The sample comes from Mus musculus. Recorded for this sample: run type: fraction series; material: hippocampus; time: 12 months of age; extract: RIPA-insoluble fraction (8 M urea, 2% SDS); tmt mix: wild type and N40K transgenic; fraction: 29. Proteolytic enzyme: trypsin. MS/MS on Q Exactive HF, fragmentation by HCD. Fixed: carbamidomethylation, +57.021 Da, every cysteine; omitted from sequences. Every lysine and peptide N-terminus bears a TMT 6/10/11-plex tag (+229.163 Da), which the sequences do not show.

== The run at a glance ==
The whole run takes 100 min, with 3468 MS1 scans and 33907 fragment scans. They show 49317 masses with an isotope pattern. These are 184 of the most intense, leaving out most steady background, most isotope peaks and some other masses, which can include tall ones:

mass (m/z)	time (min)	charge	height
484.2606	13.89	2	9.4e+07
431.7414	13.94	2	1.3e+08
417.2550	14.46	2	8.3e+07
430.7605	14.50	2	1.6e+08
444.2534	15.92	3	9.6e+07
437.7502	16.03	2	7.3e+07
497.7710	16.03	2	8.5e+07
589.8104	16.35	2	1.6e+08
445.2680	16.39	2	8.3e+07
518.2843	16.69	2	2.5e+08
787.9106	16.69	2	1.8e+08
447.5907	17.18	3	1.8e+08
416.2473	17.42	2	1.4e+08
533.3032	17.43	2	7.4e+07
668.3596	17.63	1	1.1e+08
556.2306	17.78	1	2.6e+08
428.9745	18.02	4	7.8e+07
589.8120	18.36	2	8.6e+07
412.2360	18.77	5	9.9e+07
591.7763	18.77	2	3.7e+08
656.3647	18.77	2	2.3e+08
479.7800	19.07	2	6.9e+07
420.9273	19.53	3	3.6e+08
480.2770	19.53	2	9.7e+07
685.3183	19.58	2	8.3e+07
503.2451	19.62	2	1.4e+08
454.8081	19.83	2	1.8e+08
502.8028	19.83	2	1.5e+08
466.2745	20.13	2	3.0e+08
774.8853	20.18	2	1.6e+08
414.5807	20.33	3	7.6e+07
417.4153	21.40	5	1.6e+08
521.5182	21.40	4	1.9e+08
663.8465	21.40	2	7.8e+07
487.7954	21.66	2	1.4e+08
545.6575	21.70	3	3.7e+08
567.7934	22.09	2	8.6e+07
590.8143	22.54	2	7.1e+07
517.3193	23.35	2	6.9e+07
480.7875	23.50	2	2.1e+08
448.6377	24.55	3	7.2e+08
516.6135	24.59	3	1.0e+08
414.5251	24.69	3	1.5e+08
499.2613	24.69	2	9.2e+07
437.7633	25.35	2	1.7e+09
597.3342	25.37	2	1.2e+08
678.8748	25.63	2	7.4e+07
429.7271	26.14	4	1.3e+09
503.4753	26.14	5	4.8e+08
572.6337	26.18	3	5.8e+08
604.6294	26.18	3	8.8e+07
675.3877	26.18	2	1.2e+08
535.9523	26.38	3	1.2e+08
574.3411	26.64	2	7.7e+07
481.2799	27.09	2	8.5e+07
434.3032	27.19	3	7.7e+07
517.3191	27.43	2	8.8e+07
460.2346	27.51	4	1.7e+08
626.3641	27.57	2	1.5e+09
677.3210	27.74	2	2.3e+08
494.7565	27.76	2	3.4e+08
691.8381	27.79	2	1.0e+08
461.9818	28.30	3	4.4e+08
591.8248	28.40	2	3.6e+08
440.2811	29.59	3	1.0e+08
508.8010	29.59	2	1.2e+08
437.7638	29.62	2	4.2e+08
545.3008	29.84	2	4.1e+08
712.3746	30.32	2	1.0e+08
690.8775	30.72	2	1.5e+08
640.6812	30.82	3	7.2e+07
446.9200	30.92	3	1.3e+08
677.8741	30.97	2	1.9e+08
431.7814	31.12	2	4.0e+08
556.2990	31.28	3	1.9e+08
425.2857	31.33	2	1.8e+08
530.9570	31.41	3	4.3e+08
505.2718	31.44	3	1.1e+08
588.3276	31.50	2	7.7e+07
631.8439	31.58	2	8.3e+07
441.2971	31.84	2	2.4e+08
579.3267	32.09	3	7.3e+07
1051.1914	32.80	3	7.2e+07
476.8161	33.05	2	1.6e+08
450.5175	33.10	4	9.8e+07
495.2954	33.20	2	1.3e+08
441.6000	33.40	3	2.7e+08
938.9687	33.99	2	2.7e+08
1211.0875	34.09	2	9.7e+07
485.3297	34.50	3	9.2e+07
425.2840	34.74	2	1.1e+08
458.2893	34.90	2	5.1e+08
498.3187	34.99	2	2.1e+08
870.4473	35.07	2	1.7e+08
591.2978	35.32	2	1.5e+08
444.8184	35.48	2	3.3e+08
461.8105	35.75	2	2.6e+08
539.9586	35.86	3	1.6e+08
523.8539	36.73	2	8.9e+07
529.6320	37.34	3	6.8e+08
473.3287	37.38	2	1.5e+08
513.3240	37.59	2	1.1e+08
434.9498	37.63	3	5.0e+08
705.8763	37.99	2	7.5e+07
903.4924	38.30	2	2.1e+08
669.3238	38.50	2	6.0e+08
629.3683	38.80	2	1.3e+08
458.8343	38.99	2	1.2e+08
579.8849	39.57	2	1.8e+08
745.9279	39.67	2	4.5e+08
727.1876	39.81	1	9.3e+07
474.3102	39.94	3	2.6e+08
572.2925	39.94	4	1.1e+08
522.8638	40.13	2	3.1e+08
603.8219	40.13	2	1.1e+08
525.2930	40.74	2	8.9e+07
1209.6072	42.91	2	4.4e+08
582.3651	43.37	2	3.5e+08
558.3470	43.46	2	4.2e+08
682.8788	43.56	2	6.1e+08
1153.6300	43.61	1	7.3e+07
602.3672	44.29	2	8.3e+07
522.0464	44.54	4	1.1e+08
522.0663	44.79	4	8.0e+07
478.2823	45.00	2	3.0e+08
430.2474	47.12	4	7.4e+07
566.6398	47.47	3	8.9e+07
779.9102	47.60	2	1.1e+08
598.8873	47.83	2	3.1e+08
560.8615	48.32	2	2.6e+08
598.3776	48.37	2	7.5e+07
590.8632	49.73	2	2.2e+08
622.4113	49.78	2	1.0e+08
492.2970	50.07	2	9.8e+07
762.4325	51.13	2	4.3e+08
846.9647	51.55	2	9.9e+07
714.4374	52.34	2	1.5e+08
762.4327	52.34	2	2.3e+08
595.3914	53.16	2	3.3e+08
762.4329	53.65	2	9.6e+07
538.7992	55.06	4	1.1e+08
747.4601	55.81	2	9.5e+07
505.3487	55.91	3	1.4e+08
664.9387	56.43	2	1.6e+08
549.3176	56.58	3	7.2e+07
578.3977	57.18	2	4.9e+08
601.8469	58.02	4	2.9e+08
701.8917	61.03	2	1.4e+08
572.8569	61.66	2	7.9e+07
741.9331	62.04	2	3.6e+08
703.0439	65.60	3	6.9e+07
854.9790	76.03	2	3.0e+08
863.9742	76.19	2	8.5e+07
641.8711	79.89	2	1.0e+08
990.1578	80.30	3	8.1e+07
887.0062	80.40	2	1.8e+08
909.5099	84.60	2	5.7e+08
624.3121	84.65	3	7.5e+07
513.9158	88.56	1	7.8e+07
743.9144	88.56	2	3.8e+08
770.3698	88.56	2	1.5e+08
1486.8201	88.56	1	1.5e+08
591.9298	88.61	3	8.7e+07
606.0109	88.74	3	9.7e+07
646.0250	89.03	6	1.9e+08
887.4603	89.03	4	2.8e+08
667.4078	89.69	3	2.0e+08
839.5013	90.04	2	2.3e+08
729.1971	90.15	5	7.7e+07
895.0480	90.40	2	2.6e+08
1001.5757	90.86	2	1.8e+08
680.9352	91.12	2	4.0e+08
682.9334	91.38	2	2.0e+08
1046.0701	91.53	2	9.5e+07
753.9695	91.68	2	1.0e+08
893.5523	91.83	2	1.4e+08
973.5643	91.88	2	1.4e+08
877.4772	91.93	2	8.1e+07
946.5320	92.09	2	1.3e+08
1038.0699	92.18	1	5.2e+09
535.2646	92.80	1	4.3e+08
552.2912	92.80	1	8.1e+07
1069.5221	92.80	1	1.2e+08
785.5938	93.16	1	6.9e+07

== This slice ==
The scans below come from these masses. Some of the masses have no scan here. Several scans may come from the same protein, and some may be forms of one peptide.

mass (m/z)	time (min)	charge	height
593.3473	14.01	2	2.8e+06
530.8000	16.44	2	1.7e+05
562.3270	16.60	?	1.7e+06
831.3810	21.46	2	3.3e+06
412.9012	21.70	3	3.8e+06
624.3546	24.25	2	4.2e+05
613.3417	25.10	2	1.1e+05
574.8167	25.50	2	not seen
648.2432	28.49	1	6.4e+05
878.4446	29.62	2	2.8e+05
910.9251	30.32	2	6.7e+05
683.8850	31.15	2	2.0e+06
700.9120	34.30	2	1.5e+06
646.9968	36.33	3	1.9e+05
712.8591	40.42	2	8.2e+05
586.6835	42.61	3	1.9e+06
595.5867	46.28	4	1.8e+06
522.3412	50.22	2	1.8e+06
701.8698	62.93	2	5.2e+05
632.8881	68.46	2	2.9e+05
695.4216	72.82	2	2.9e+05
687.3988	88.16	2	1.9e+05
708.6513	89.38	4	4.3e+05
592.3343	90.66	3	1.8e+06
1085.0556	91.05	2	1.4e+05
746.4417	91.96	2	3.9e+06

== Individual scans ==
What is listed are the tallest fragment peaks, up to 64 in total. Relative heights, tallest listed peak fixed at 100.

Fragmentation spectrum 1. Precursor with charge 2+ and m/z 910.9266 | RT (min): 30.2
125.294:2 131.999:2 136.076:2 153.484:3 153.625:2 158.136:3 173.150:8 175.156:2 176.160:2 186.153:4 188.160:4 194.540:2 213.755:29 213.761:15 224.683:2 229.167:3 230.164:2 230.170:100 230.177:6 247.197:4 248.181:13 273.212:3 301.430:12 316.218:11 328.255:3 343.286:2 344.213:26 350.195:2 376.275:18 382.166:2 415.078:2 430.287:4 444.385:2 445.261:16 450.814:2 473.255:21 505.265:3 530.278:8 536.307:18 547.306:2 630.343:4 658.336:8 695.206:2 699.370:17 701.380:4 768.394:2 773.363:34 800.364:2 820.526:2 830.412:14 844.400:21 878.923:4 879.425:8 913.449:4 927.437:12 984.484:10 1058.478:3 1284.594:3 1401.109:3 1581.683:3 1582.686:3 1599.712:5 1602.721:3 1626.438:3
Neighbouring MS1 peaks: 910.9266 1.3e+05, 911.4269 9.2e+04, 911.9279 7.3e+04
Candidate sequences:
1. NEGQDAM(+15.99)MYCK (95%)
Peak labels: 136.076 immonium Y; 230.170 tag ion; 316.218 a1; 344.213 b1; 376.275 y1; 445.261 a2; 473.255 b2; 530.278 b3; 536.307 y2; 630.343 a4; 658.336 b4; 699.370 y3; 773.363 b5; 830.412 y4; 844.400 b6; 878.923 parent-CH4SO 2+; 913.449 y5-CH4SO; 927.437 b7-CH4SO; 984.484 y6-CH4SO; 1058.478 b8-CH4SO; 1284.594 y9-CH4SO

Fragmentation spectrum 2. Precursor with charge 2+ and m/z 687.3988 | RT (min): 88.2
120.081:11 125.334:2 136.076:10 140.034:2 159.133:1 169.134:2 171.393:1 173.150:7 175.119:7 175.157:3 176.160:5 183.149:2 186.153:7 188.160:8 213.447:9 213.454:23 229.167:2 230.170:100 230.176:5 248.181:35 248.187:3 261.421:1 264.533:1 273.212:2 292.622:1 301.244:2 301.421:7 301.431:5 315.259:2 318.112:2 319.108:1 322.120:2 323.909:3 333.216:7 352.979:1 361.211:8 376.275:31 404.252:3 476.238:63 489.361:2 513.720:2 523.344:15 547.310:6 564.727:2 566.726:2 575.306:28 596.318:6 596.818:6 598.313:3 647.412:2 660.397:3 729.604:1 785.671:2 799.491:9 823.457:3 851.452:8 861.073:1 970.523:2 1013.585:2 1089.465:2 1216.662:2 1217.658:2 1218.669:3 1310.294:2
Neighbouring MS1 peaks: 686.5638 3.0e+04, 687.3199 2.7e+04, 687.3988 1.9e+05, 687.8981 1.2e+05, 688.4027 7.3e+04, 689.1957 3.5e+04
Candidate sequences:
1. MDVLYFK (95%)
Peak labels: 120.081 immonium F; 136.076 immonium Y; 230.170 tag ion; 333.216 a1; 361.211 b1; 376.275 y1; 476.238 b2; 523.344 y2; 547.310 a3; 575.306 b3; 799.491 y4; 823.457 a5; 851.452 b5; 1013.585 y6

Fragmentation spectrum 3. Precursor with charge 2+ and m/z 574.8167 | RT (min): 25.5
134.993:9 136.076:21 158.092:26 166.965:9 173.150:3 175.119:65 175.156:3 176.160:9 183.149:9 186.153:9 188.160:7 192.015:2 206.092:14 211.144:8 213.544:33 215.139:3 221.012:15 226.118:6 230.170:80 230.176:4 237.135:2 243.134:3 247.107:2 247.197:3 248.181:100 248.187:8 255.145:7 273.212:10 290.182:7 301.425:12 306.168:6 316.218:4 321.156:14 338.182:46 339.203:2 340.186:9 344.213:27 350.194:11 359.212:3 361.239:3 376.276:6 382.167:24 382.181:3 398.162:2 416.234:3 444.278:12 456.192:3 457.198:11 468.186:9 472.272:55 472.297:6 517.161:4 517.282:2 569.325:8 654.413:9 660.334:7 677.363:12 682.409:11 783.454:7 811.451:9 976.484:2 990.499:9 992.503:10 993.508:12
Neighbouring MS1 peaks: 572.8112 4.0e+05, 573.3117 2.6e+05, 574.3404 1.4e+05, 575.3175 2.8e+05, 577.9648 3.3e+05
Candidate sequences:
1. NQPLEYR (99%)
Peak labels: 136.076 immonium Y; 158.092 y1-NH3; 175.119 y1; 230.170 tag ion; 316.218 a1; 321.156 y2-NH3; 338.182 y2; 339.203 int(QPL); 340.186 int(PLE); 344.213 b1; 444.278 a2; 472.272 b2; 569.325 b3; 654.413 a4; 660.334 y5-NH3; 677.363 y5; 682.409 b4; 783.454 a5; 811.451 b5

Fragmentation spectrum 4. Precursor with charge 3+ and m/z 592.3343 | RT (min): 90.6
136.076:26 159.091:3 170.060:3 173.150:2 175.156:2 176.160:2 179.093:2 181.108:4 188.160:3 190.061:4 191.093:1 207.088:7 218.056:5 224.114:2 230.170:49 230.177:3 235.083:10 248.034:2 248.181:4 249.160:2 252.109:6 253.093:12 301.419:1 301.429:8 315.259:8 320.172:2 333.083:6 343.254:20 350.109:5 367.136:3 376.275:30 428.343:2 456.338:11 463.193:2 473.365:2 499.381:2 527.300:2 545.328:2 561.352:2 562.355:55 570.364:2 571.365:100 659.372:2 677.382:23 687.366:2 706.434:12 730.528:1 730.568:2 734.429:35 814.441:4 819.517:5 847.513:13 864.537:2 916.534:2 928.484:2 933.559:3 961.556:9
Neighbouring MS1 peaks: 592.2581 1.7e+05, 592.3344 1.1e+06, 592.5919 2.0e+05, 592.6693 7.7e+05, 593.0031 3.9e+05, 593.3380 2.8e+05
Candidate sequences:
1. LLDYLNHDWK (99%)
Peak labels: 136.076 immonium Y; 159.091 immonium W; 224.114 int(NH-CO); 230.170 tag ion; 252.109 int(NH); 253.093 int(HD); 315.259 a1; 343.254 b1; 367.136 int(NHD); 376.275 y1; 428.343 a2; 456.338 b2; 545.328 y2-NH3; 562.355 y2; 571.365 b3; 659.372 y3-H2O; 677.382 y3; 706.434 a4; 734.429 b4; 814.441 y4; 819.517 a5; 847.513 b5; 928.484 y5; 933.559 a6; 961.556 b6

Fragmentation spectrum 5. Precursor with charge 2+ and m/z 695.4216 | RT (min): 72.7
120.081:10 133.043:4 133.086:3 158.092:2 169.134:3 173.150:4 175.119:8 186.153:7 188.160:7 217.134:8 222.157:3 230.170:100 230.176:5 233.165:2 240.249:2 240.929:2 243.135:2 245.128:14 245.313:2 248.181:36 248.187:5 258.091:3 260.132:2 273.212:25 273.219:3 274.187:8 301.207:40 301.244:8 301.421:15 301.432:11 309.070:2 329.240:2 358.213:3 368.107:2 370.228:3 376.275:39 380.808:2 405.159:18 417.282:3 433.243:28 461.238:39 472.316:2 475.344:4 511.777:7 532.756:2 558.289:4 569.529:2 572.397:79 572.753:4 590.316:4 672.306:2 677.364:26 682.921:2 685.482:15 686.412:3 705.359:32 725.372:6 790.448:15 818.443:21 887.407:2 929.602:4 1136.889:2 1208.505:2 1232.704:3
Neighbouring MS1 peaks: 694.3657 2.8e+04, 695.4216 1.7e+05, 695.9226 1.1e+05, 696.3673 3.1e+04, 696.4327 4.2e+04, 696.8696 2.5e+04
Candidate sequences:
1. ACPFLPVK (99%)
Peak labels: 120.081 immonium F; 133.043 immonium C(cam); 217.134 int(PF-CO); 230.170 tag ion; 245.128 int(PF); 258.091 int(CP); 273.212 a1; 301.207 b1; 358.213 int(PFL); 376.275 y1; 405.159 int(CPF); 433.243 a2; 461.238 b2; 475.344 y2; 558.289 b3; 572.397 y3; 677.364 a4; 685.482 y4; 686.412 parent-H2O 2+; 705.359 b4; 790.448 a5; 818.443 b5; 929.602 y6

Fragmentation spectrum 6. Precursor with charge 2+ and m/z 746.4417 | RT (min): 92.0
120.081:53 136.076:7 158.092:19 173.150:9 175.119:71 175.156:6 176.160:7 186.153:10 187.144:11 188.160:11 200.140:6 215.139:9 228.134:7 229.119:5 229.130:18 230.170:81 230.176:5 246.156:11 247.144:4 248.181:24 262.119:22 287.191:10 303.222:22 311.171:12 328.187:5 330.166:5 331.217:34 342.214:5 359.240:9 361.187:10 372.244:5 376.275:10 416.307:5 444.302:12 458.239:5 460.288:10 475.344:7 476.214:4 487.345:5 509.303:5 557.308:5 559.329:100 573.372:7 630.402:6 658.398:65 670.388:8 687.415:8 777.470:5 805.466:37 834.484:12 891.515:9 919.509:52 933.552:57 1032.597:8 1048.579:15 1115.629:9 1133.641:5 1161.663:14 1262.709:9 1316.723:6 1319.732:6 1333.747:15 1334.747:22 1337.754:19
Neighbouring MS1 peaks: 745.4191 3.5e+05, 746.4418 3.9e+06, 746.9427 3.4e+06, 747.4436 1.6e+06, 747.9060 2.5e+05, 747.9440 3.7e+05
Candidate sequences:
1. TLDVFNITIAR (99%)
Peak labels: 120.081 immonium F; 158.092 y1-NH3; 175.119 y1; 187.144 int(IT-CO); 200.140 int(NI-CO); 215.139 int(IT); 228.134 int(NI); 229.119 int(LD); 229.130 y2-NH3; 230.170 tag ion; 246.156 y2; 247.144 int(VF); 262.119 int(FN); 287.191 y5 2+; 303.222 a1; 328.187 int(LDV); 331.217 b1; 342.214 y3-NH3; 359.240 y3; 361.187 int(VFN); 416.307 a2; 444.302 b2; 460.288 y4; 476.214 int(DVFN); 559.329 b3; 573.372 y5; 630.402 a4; 658.398 b4; 670.388 y6-NH3; 687.415 y6; 777.470 a5; 805.466 b5; 834.484 y7; 891.515 a6; 919.509 b6; 933.552 y8; 1032.597 b7; 1048.579 y9; 1115.629 b8-H2O; 1133.641 b8; 1161.663 y10

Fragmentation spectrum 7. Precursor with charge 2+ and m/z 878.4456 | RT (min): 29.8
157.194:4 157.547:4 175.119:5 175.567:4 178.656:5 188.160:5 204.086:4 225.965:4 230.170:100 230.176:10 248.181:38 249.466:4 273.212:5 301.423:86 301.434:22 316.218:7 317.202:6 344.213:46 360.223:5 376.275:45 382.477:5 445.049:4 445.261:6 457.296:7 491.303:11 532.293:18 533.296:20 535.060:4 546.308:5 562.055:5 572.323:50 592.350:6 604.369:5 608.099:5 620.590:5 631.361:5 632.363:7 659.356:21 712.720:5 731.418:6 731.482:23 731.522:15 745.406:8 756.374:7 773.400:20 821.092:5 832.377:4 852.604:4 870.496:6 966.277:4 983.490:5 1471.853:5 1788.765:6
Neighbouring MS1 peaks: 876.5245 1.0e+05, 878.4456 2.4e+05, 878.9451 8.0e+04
Candidate sequences: none found

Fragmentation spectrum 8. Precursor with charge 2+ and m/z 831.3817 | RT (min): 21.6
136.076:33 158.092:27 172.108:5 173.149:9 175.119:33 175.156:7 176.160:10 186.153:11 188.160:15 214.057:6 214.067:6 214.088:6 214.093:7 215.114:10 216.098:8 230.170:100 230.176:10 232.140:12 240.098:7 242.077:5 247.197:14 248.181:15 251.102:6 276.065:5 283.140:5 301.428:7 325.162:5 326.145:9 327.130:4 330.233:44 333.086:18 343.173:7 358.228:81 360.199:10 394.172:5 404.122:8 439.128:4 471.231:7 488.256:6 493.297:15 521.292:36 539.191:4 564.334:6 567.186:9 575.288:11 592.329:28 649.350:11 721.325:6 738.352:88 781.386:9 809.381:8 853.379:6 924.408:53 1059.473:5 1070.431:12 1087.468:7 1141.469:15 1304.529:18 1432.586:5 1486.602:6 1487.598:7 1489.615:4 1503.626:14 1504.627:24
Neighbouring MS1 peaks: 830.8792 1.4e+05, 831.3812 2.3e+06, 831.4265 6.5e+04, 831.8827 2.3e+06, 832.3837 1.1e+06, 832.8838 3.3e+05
Candidate sequences:
1. QYAGCDYSQQGR (99%)
Peak labels: 136.076 immonium Y; 158.092 y1-NH3; 175.119 y1; 215.114 y2-NH3; 216.098 int(SQ); 230.170 tag ion; 232.140 y2; 251.102 int(YS); 276.065 int(CD); 330.233 a1; 333.086 int(GCD); 343.173 y3-NH3; 358.228 b1; 360.199 y3; 404.122 int(AGCD); 439.128 int(CDY); 471.231 y4-NH3; 488.256 y4; 493.297 a2; 521.292 b2; 564.334 a3; 575.288 y5; 592.329 b3; 649.350 b4; 721.325 y6-NH3; 738.352 y6; 781.386 a5; 809.381 b5; 853.379 y7; 924.408 b6; 1059.473 a7; 1070.431 y9; 1087.468 b7; 1141.469 y10; 1304.529 y11

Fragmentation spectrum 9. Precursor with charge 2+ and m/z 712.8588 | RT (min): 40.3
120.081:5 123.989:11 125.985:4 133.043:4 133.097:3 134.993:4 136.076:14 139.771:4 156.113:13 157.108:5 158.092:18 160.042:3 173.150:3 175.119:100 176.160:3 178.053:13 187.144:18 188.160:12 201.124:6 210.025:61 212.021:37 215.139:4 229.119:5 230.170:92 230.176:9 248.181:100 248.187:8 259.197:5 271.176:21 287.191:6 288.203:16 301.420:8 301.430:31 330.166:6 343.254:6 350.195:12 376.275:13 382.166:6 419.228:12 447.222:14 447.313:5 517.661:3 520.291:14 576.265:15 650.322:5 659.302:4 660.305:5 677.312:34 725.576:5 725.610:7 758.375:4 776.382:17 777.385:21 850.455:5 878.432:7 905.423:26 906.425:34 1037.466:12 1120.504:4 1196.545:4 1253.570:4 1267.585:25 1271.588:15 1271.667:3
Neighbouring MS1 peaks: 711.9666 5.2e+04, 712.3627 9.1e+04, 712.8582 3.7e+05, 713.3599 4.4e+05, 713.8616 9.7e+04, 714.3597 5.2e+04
Candidate sequences:
1. GCETVEMTLR (99%)
Peak labels: 133.043 immonium C(cam); 157.108 y1-H2O; 158.092 y1-NH3; 175.119 y1; 230.170 tag ion; 259.197 a1; 271.176 y2-NH3; 287.191 b1; 288.203 y2; 330.166 int(ETV); 419.228 a2; 447.222 b2; 520.291 y4; 576.265 b3; 659.302 b4-H2O; 677.312 b4; 758.375 b5-H2O; 776.382 b5; 905.423 b6; 1120.504 y9-H2O

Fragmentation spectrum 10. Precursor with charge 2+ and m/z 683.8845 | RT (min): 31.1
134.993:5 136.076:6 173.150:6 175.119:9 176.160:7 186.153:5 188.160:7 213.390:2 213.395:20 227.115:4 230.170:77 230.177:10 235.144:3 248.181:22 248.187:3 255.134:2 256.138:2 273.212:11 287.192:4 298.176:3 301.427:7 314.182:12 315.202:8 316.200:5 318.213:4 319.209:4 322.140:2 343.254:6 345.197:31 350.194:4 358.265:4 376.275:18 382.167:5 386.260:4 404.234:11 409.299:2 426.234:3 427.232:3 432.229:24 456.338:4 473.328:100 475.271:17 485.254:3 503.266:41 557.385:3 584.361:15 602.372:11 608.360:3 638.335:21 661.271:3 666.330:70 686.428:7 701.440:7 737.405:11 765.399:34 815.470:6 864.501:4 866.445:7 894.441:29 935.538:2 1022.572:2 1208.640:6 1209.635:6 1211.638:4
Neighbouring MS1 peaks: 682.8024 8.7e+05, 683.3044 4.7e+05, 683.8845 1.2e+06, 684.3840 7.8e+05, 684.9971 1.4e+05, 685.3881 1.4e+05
Candidate sequences:
1. DSAYVEPK (99%)
Peak labels: 136.076 immonium Y; 230.170 tag ion; 322.140 int(SAY); 345.197 b1; 358.265 y1-H2O; 376.275 y1; 404.234 a2; 432.229 b2; 473.328 y2; 475.271 a3; 485.254 b3-H2O; 503.266 b3; 584.361 y3-H2O; 602.372 y3; 638.335 a4; 666.330 b4; 701.440 y4; 737.405 a5; 765.399 b5; 864.501 y5; 866.445 a6; 894.441 b6; 935.538 y6; 1022.572 y7

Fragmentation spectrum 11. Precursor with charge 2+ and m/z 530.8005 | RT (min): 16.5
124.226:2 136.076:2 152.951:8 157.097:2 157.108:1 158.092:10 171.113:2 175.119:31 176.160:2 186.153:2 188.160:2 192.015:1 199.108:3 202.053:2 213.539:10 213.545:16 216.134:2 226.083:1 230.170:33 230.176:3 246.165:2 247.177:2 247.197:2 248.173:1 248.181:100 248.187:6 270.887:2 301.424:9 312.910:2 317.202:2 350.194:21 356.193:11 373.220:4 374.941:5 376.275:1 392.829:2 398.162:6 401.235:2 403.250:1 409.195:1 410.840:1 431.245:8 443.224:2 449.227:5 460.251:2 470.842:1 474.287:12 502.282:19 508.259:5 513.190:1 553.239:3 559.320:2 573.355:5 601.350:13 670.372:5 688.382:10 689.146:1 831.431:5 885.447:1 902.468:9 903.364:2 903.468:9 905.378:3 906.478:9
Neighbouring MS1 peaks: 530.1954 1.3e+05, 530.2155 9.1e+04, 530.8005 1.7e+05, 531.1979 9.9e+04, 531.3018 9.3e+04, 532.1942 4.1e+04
Candidate sequences:
1. SNAVSPTR (99%)
Peak labels: 157.108 y1-H2O; 158.092 y1-NH3; 175.119 y1; 230.170 tag ion; 317.202 b1; 356.193 y3-NH3; 373.220 y3; 403.250 a2; 431.245 b2; 443.224 y4-NH3; 460.251 y4; 474.287 a3; 502.282 b3; 559.320 y5; 573.355 a4; 601.350 b4; 670.372 b5-H2O; 688.382 b5

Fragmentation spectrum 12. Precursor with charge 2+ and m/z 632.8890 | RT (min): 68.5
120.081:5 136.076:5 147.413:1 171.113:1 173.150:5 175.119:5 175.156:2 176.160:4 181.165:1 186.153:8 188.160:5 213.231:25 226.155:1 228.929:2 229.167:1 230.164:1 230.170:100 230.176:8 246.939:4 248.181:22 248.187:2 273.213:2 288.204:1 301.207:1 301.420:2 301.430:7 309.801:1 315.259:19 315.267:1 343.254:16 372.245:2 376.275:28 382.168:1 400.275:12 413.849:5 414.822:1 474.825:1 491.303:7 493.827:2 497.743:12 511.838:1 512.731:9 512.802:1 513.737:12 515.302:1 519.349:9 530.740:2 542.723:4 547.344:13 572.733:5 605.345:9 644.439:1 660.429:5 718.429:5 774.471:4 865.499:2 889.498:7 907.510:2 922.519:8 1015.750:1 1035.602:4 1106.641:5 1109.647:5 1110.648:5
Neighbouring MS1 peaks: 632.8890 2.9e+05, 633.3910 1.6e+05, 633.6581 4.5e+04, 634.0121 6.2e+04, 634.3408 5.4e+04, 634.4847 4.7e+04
Candidate sequences:
1. IGFLNDK (99%)
Peak labels: 120.081 immonium F; 230.170 tag ion; 315.259 a1; 343.254 b1; 376.275 y1; 400.275 b2; 491.303 y2; 519.349 a3; 547.344 b3; 605.345 y3; 660.429 b4; 718.429 y4; 774.471 b5; 865.499 y5; 889.498 b6; 922.519 y6

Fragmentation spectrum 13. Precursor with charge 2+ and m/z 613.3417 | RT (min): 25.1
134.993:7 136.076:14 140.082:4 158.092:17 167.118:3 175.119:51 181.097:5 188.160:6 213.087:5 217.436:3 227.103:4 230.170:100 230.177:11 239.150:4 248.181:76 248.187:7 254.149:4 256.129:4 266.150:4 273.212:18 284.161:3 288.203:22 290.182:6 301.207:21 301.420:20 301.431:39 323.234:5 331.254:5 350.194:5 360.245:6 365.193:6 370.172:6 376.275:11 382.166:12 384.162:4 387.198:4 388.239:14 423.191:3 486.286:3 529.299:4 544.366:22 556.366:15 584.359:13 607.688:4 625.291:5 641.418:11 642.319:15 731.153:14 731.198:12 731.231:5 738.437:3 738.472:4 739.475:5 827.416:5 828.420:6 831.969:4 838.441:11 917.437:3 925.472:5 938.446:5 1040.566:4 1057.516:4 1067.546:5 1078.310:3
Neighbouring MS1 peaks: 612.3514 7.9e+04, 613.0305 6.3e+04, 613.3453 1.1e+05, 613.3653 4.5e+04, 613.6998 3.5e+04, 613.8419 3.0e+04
Candidate sequences:
1. ASPVPGTPDR (99%)
Peak labels: 158.092 y1-NH3; 175.119 y1; 230.170 tag ion; 254.149 int(VPG); 256.129 int(PGT); 266.150 int(SPV-H2O); 273.212 a1; 284.161 int(SPV); 301.207 b1; 360.245 a2; 370.172 y3-NH3; 387.198 y3; 388.239 b2; 556.366 a4; 584.359 b4; 625.291 y6-NH3; 642.319 y6; 738.437 b6; 838.441 y8; 925.472 y9

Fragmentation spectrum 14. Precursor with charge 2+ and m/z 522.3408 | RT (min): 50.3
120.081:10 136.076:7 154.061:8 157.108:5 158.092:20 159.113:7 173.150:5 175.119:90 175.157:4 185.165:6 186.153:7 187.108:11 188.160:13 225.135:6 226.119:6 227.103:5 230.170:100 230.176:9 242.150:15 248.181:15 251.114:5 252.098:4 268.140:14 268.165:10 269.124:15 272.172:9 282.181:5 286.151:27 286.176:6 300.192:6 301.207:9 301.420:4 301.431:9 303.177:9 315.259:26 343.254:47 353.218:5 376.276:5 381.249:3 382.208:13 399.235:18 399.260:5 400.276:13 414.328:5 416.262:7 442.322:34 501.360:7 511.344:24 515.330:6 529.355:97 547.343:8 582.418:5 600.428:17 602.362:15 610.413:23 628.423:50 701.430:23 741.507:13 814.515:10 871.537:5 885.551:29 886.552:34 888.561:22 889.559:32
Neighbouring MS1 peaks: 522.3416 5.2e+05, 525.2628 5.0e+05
Candidate sequences:
1. LVSVLQR (99%)
Peak labels: 157.108 y1-H2O; 158.092 y1-NH3; 159.113 int(VS-CO); 175.119 y1; 187.108 int(VS); 230.170 tag ion; 242.150 int(LQ); 268.165 int(VSV-H2O); 282.181 int(SVL-H2O); 286.151 y2-NH3; 286.176 int(VSV); 300.192 int(SVL); 303.177 y2; 315.259 a1; 343.254 b1; 399.235 y3-NH3; 399.260 int(VSVL); 414.328 a2; 416.262 y3; 442.322 b2; 501.360 a3; 511.344 b3-H2O; 515.330 y4; 529.355 b3; 600.428 a4; 602.362 y5; 610.413 b4-H2O; 628.423 b4; 701.430 y6; 741.507 b5

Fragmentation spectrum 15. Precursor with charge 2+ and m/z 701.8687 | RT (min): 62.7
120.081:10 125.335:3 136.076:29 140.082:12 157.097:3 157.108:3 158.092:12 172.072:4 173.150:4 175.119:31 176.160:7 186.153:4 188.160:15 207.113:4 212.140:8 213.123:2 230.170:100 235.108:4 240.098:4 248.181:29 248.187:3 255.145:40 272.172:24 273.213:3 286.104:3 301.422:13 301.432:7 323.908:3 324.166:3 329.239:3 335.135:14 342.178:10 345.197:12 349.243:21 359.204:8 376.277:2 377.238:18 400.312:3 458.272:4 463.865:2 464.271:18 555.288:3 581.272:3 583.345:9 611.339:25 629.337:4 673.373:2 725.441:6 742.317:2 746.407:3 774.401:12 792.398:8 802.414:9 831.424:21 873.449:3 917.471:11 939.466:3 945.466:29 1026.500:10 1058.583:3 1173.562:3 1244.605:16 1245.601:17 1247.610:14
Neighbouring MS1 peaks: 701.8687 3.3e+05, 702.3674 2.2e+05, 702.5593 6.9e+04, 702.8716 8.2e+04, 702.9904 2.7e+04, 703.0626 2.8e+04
Candidate sequences:
1. FSFYGNVSPR (99%)
Peak labels: 120.081 immonium F; 136.076 immonium Y; 157.108 y1-H2O; 158.092 y1-NH3; 172.072 int(GN); 175.119 y1; 207.113 int(SF-CO); 230.170 tag ion; 235.108 int(SF); 255.145 y2-NH3; 272.172 y2; 335.135 int(YGN); 342.178 y3-NH3; 349.243 a1; 359.204 y3; 377.238 b1; 458.272 y4; 464.271 b2; 555.288 y5-NH3; 583.345 a3; 611.339 b3; 629.337 y6; 746.407 a4; 774.401 b4; 792.398 y7; 831.424 b5; 917.471 a6; 939.466 y8; 945.466 b6; 1026.500 y9

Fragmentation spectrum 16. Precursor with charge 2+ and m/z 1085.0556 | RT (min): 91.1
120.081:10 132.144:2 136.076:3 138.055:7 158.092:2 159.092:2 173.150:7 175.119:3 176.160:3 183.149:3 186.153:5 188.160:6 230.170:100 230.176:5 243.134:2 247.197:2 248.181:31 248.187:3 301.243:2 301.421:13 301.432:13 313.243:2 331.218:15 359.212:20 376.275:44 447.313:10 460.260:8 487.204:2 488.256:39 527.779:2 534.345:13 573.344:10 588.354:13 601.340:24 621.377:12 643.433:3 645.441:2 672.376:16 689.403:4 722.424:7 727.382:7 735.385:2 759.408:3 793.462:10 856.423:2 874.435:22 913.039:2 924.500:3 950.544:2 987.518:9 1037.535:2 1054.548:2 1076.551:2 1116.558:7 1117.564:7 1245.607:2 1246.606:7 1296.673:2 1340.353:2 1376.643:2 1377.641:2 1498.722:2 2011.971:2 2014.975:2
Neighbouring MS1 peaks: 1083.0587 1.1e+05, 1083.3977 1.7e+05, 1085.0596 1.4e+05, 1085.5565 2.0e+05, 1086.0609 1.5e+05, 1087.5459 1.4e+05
Candidate sequences:
1. EELASDLEEMATSSAK (99%)
Peak labels: 230.170 tag ion; 243.134 int(EL); 331.218 a1; 359.212 b1; 376.275 y1; 447.313 y2; 460.260 a2; 487.204 int(DLEE); 488.256 b2; 534.345 y3; 573.344 a3; 601.340 b3; 621.377 y4; 672.376 b4; 722.424 y5; 759.408 b5; 793.462 y6; 856.423 b6-H2O; 874.435 b6; 924.500 y7; 987.518 b7; 1116.558 b8; 1117.564 b8 13C; 1245.607 b9; 1376.643 b10; 1377.641 b10 13C

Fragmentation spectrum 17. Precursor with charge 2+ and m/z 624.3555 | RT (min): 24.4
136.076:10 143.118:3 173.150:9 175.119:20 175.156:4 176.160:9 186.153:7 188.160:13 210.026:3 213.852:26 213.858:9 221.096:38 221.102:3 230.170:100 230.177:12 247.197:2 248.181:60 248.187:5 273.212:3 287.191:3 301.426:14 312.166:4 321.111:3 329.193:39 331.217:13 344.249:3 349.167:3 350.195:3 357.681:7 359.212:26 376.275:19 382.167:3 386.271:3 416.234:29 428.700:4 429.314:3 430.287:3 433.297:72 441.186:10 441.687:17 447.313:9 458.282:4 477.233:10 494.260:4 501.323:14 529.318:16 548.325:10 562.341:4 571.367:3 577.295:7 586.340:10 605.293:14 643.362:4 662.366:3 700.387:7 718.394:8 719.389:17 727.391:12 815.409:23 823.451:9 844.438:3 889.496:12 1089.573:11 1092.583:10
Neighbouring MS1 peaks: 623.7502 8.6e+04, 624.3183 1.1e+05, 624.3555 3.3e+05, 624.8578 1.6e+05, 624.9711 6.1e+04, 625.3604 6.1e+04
Candidate sequences:
1. EGIGGGN(+0.98)GK (99%)
Peak labels: 230.170 tag ion; 331.217 a1; 359.212 b1; 376.275 y1; 416.234 b2; 433.297 y2; 501.323 a3; 529.318 b3; 548.325 y3; 586.340 b4; 643.362 b5; 662.366 y5; 700.387 b6; 719.389 y6; 815.409 b7; 889.496 y8

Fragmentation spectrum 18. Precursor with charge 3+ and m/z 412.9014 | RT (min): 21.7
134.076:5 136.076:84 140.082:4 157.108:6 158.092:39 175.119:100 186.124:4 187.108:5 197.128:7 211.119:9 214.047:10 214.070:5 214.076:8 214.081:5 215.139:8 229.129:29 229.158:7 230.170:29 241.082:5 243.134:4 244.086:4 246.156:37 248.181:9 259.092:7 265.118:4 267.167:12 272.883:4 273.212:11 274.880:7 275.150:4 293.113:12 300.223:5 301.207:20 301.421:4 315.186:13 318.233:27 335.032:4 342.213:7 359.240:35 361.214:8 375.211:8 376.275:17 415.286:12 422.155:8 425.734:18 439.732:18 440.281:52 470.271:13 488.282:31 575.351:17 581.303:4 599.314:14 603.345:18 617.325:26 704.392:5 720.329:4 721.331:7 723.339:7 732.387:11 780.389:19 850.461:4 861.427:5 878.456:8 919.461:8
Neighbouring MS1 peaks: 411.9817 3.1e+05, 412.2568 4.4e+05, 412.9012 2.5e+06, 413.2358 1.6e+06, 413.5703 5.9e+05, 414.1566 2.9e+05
Candidate sequences:
1. ARYEEIAR (99%)
Peak labels: 136.076 immonium Y; 157.108 y1-H2O; 158.092 y1-NH3; 175.119 y1; 215.139 int(EI-CO); 229.129 y2-NH3; 229.158 b2 2+; 230.170 tag ion; 241.082 int(EE-H2O); 243.134 int(EI); 246.156 y2; 259.092 int(EE); 265.118 int(YE-CO); 273.212 a1; 293.113 int(YE); 301.207 b1; 342.213 y3-NH3; 359.240 y3; 375.211 b4 2+; 422.155 int(YEE); 439.732 b5 2+; 440.281 b2-NH3; 470.271 y4-H2O; 488.282 y4; 599.314 y5-H2O; 603.345 b3-NH3; 617.325 y5; 732.387 b4-NH3; 780.389 y6; 850.461 a5; 861.427 b5-NH3; 878.456 b5; 919.461 y7-NH3

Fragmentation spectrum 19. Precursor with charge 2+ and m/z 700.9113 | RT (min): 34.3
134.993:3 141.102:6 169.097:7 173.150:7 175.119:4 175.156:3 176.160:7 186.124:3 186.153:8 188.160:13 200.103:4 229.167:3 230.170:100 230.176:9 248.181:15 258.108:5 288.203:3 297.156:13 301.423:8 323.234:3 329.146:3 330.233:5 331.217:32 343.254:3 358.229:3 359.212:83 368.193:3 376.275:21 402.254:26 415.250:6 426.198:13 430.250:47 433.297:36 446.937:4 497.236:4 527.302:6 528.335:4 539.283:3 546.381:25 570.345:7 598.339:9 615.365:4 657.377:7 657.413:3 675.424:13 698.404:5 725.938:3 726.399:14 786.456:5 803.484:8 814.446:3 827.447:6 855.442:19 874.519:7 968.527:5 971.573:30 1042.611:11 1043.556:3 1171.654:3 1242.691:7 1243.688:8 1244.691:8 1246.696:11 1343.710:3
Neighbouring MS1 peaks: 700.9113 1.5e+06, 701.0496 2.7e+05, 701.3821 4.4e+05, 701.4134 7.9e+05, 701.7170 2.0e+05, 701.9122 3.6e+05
Candidate sequences:
1. EAPAQELGK (99%)
Peak labels: 141.102 int(AP-CO); 169.097 int(AP); 200.103 int(AQ); 230.170 tag ion; 258.108 int(QE); 297.156 int(PAQ); 329.146 int(AQE); 331.217 a1; 359.212 b1; 368.193 int(APAQ); 376.275 y1; 402.254 a2; 426.198 int(PAQE); 430.250 b2; 433.297 y2; 527.302 b3; 539.283 int(PAQEL); 546.381 y3; 570.345 a4; 598.339 b4; 657.413 y4-H2O; 675.424 y4; 698.404 a5; 726.399 b5; 786.456 y5-NH3; 803.484 y5; 827.447 a6; 855.442 b6; 874.519 y6; 968.527 b7; 971.573 y7; 1042.611 y8

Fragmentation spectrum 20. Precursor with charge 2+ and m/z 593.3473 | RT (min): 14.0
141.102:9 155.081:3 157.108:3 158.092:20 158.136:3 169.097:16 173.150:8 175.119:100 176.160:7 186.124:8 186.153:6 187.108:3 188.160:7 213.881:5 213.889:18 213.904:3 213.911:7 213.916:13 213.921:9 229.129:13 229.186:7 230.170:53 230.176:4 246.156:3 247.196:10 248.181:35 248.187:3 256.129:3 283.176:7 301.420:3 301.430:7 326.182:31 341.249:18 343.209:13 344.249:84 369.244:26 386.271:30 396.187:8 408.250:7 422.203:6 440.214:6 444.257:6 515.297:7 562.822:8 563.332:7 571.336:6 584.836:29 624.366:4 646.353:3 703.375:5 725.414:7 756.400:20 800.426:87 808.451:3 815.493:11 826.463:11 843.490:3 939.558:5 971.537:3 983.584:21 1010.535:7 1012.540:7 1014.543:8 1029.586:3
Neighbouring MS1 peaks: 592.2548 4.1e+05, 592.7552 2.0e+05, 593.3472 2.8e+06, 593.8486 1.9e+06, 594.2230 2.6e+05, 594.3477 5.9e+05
Candidate sequences:
1. RPGTTTPAR (99%)
Peak labels: 141.102 int(PA-CO); 155.081 int(PG); 157.108 y1-H2O; 158.092 y1-NH3; 169.097 int(PA); 175.119 y1; 229.129 y2-NH3; 230.170 tag ion; 246.156 y2; 256.129 int(PGT); 326.182 y3-NH3; 343.209 y3; 386.271 b1; 444.257 y4; 584.836 parent-NH3 2+; 624.366 b4-NH3; 646.353 y6; 703.375 y7; 725.414 b5-NH3; 800.426 y8; 815.493 a6; 826.463 b6-NH3; 843.490 b6

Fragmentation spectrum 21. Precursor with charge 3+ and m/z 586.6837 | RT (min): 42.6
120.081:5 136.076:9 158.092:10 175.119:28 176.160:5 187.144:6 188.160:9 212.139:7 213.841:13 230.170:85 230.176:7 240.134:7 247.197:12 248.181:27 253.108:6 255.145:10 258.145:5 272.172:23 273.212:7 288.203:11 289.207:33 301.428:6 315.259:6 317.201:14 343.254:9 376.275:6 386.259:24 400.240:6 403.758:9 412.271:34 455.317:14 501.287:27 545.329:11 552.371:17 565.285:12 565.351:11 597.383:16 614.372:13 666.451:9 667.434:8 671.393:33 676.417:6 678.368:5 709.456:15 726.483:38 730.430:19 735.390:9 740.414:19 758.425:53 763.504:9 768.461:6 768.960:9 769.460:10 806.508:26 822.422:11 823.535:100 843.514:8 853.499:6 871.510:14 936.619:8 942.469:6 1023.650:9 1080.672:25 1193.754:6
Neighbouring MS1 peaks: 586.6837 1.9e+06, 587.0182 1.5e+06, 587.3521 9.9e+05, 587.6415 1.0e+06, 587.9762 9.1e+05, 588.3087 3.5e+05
Candidate sequences:
1. SM(+15.99)TLGSLPPKPR (99%)
Peak labels: 158.092 y1-NH3; 175.119 y1; 230.170 tag ion; 240.134 int(LGS-H2O); 255.145 y2-NH3; 258.145 int(LGS); 272.172 y2; 289.207 a1; 317.201 b1; 400.240 b2-CH4SO; 403.758 y5-NH3 2+; 412.271 y5 2+; 455.317 int(PK); 501.287 b3-CH4SO; 552.371 int(PPK); 565.285 b3; 565.351 parent-CH4SO 3+; 597.383 y9 2+; 614.372 b4-CH4SO; 671.393 b5-CH4SO; 678.368 b4; 709.456 y4-NH3; 726.483 y4; 735.390 b5; 758.425 b6-CH4SO; 806.508 y5-NH3; 822.422 b6; 823.535 y5; 871.510 b7-CH4SO; 936.619 y6; 1023.650 y7; 1080.672 y8; 1193.754 y9

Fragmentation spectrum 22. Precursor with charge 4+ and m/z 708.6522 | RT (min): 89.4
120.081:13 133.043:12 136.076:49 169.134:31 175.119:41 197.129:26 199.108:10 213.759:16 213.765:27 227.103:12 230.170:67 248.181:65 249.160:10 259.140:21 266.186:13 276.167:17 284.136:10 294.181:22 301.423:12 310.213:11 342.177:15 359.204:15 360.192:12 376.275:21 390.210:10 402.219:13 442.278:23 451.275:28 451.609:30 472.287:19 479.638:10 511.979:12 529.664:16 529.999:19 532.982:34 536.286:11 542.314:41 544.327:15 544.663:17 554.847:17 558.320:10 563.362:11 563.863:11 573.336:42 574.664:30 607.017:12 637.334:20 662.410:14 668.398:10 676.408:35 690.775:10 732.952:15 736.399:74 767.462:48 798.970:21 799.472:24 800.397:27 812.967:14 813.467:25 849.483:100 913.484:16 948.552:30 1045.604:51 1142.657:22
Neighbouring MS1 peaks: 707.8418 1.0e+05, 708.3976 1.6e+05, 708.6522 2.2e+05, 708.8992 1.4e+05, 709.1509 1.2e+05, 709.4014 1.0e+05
Candidate sequences:
1. GDRLPKPELCPPVLYTLM(+15.99)TR picked at isotope +1 (99%)
Peak labels: 133.043 immonium C(cam); 136.076 immonium Y; 175.119 y1; 230.170 tag ion; 259.140 y2-NH3; 276.167 y2; 294.181 int(PPV); 310.213 int(PVL); 359.204 y3-CH4SO; 402.219 b2; 451.275 b8 3+; 451.609 b8 3+ 13C; 472.287 y4-CH4SO; 536.286 y4; 542.314 b10 3+; 554.847 b6-NH3 2+; 558.320 b3; 563.362 b6 2+; 563.863 b6 2+ 13C; 573.336 y5-CH4SO; 574.664 b11 3+; 607.017 b12 3+; 637.334 y5; 676.408 b8 2+; 732.952 b9 2+; 736.399 y6-CH4SO; 800.397 y6; 812.967 b10 2+; 813.467 b10 2+ 13C; 849.483 y7-CH4SO; 913.484 y7; 948.552 y8-CH4SO; 1045.604 y9-CH4SO; 1142.657 y10-CH4SO

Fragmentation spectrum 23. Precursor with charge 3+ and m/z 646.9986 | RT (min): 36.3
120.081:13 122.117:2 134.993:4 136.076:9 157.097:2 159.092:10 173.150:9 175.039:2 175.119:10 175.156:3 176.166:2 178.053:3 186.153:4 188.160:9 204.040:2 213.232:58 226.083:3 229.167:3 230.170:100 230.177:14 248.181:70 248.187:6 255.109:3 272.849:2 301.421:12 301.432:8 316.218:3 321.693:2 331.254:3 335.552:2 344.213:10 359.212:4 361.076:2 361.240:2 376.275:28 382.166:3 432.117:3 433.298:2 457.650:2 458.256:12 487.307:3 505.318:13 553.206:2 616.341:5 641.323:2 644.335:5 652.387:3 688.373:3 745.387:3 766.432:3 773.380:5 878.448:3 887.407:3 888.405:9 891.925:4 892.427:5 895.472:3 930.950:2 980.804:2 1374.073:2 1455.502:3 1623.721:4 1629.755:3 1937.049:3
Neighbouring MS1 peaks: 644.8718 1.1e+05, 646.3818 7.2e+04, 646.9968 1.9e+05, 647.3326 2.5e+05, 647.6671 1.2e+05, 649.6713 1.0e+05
Candidate sequences:
1. NNWEDRENFEK (99%)
Peak labels: 120.081 immonium F; 159.092 immonium W; 230.170 tag ion; 316.218 a1; 344.213 b1; 376.275 y1; 458.256 b2; 487.307 y2-H2O; 505.318 y2; 616.341 a3; 641.323 parent-NH3 3+; 644.335 b3; 652.387 y3; 745.387 a4; 766.432 y4; 773.380 b4; 878.448 y5-NH3; 888.405 b5; 895.472 y5

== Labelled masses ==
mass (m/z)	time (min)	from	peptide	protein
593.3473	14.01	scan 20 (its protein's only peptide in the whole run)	RPGTTTPAR	Atat1 (rests on one peptide)
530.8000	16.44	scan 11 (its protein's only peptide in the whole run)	SNAVSPTR	Larp4 (rests on one peptide)
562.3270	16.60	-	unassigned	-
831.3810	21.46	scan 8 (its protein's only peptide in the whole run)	QYAGCDYSQQGR	Yipf5 (rests on one peptide)
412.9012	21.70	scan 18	ARYEEIAR	-
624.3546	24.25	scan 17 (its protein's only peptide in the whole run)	EGIGGGN(+0.98)GK	Ddx42 (rests on one peptide)
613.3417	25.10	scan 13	ASPVPGTPDR	Sipa1l2
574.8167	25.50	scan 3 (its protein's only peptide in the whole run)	NQPLEYR	Dync2h1 (rests on one peptide)
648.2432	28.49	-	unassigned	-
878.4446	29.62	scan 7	unassigned	-
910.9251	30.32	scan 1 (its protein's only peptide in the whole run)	NEGQDAM(+15.99)MYCK	Nptn (rests on one peptide)
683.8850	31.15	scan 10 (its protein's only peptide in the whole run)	DSAYVEPK	Cacnb2 (rests on one peptide)
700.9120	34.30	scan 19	EAPAQELGK	Vps13a
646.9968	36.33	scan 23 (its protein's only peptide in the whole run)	NNWEDRENFEK	Parp2 (rests on one peptide)
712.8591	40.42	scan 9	GCETVEMTLR	Sipa1l2
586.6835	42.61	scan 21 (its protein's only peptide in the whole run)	SM(+15.99)TLGSLPPKPR	Adgrb2 (rests on one peptide)
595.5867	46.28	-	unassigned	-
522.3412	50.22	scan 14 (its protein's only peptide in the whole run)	LVSVLQR	Epg5 (rests on one peptide)
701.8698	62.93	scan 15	FSFYGNVSPR	Sipa1l2
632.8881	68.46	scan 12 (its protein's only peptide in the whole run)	IGFLNDK	Nt5c3b (rests on one peptide)
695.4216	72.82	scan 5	ACPFLPVK	Vps13a
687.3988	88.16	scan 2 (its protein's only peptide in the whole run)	MDVLYFK	Tmem231 (rests on one peptide)
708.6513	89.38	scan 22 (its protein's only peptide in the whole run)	GDRLPKPELCPPVLYTLM(+15.99)TR picked at isotope +1	Ptk2b (rests on one peptide)
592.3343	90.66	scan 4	LLDYLNHDWK	Vps13a
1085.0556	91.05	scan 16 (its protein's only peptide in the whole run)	EELASDLEEMATSSAK	Nop56 (rests on one peptide)
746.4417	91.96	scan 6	TLDVFNITIAR	Vps13a

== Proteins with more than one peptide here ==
- Scans 4, 5, 6 and 19: 4 peptides of Intermembrane lipid transfer protein VPS13A (Vps13a, Q5H8C4). These scans cover residues 392-402, 1536-1544, 1600-1607 and 2150-2159 of its 3166 residues.
- Scans 9, 13 and 15: 3 peptides of Signal-induced proliferation-associated 1-like protein 2 (Sipa1l2, Q80TE4). These scans cover residues 946-955, 1081-1090 and 1471-1480 of its 1722 residues.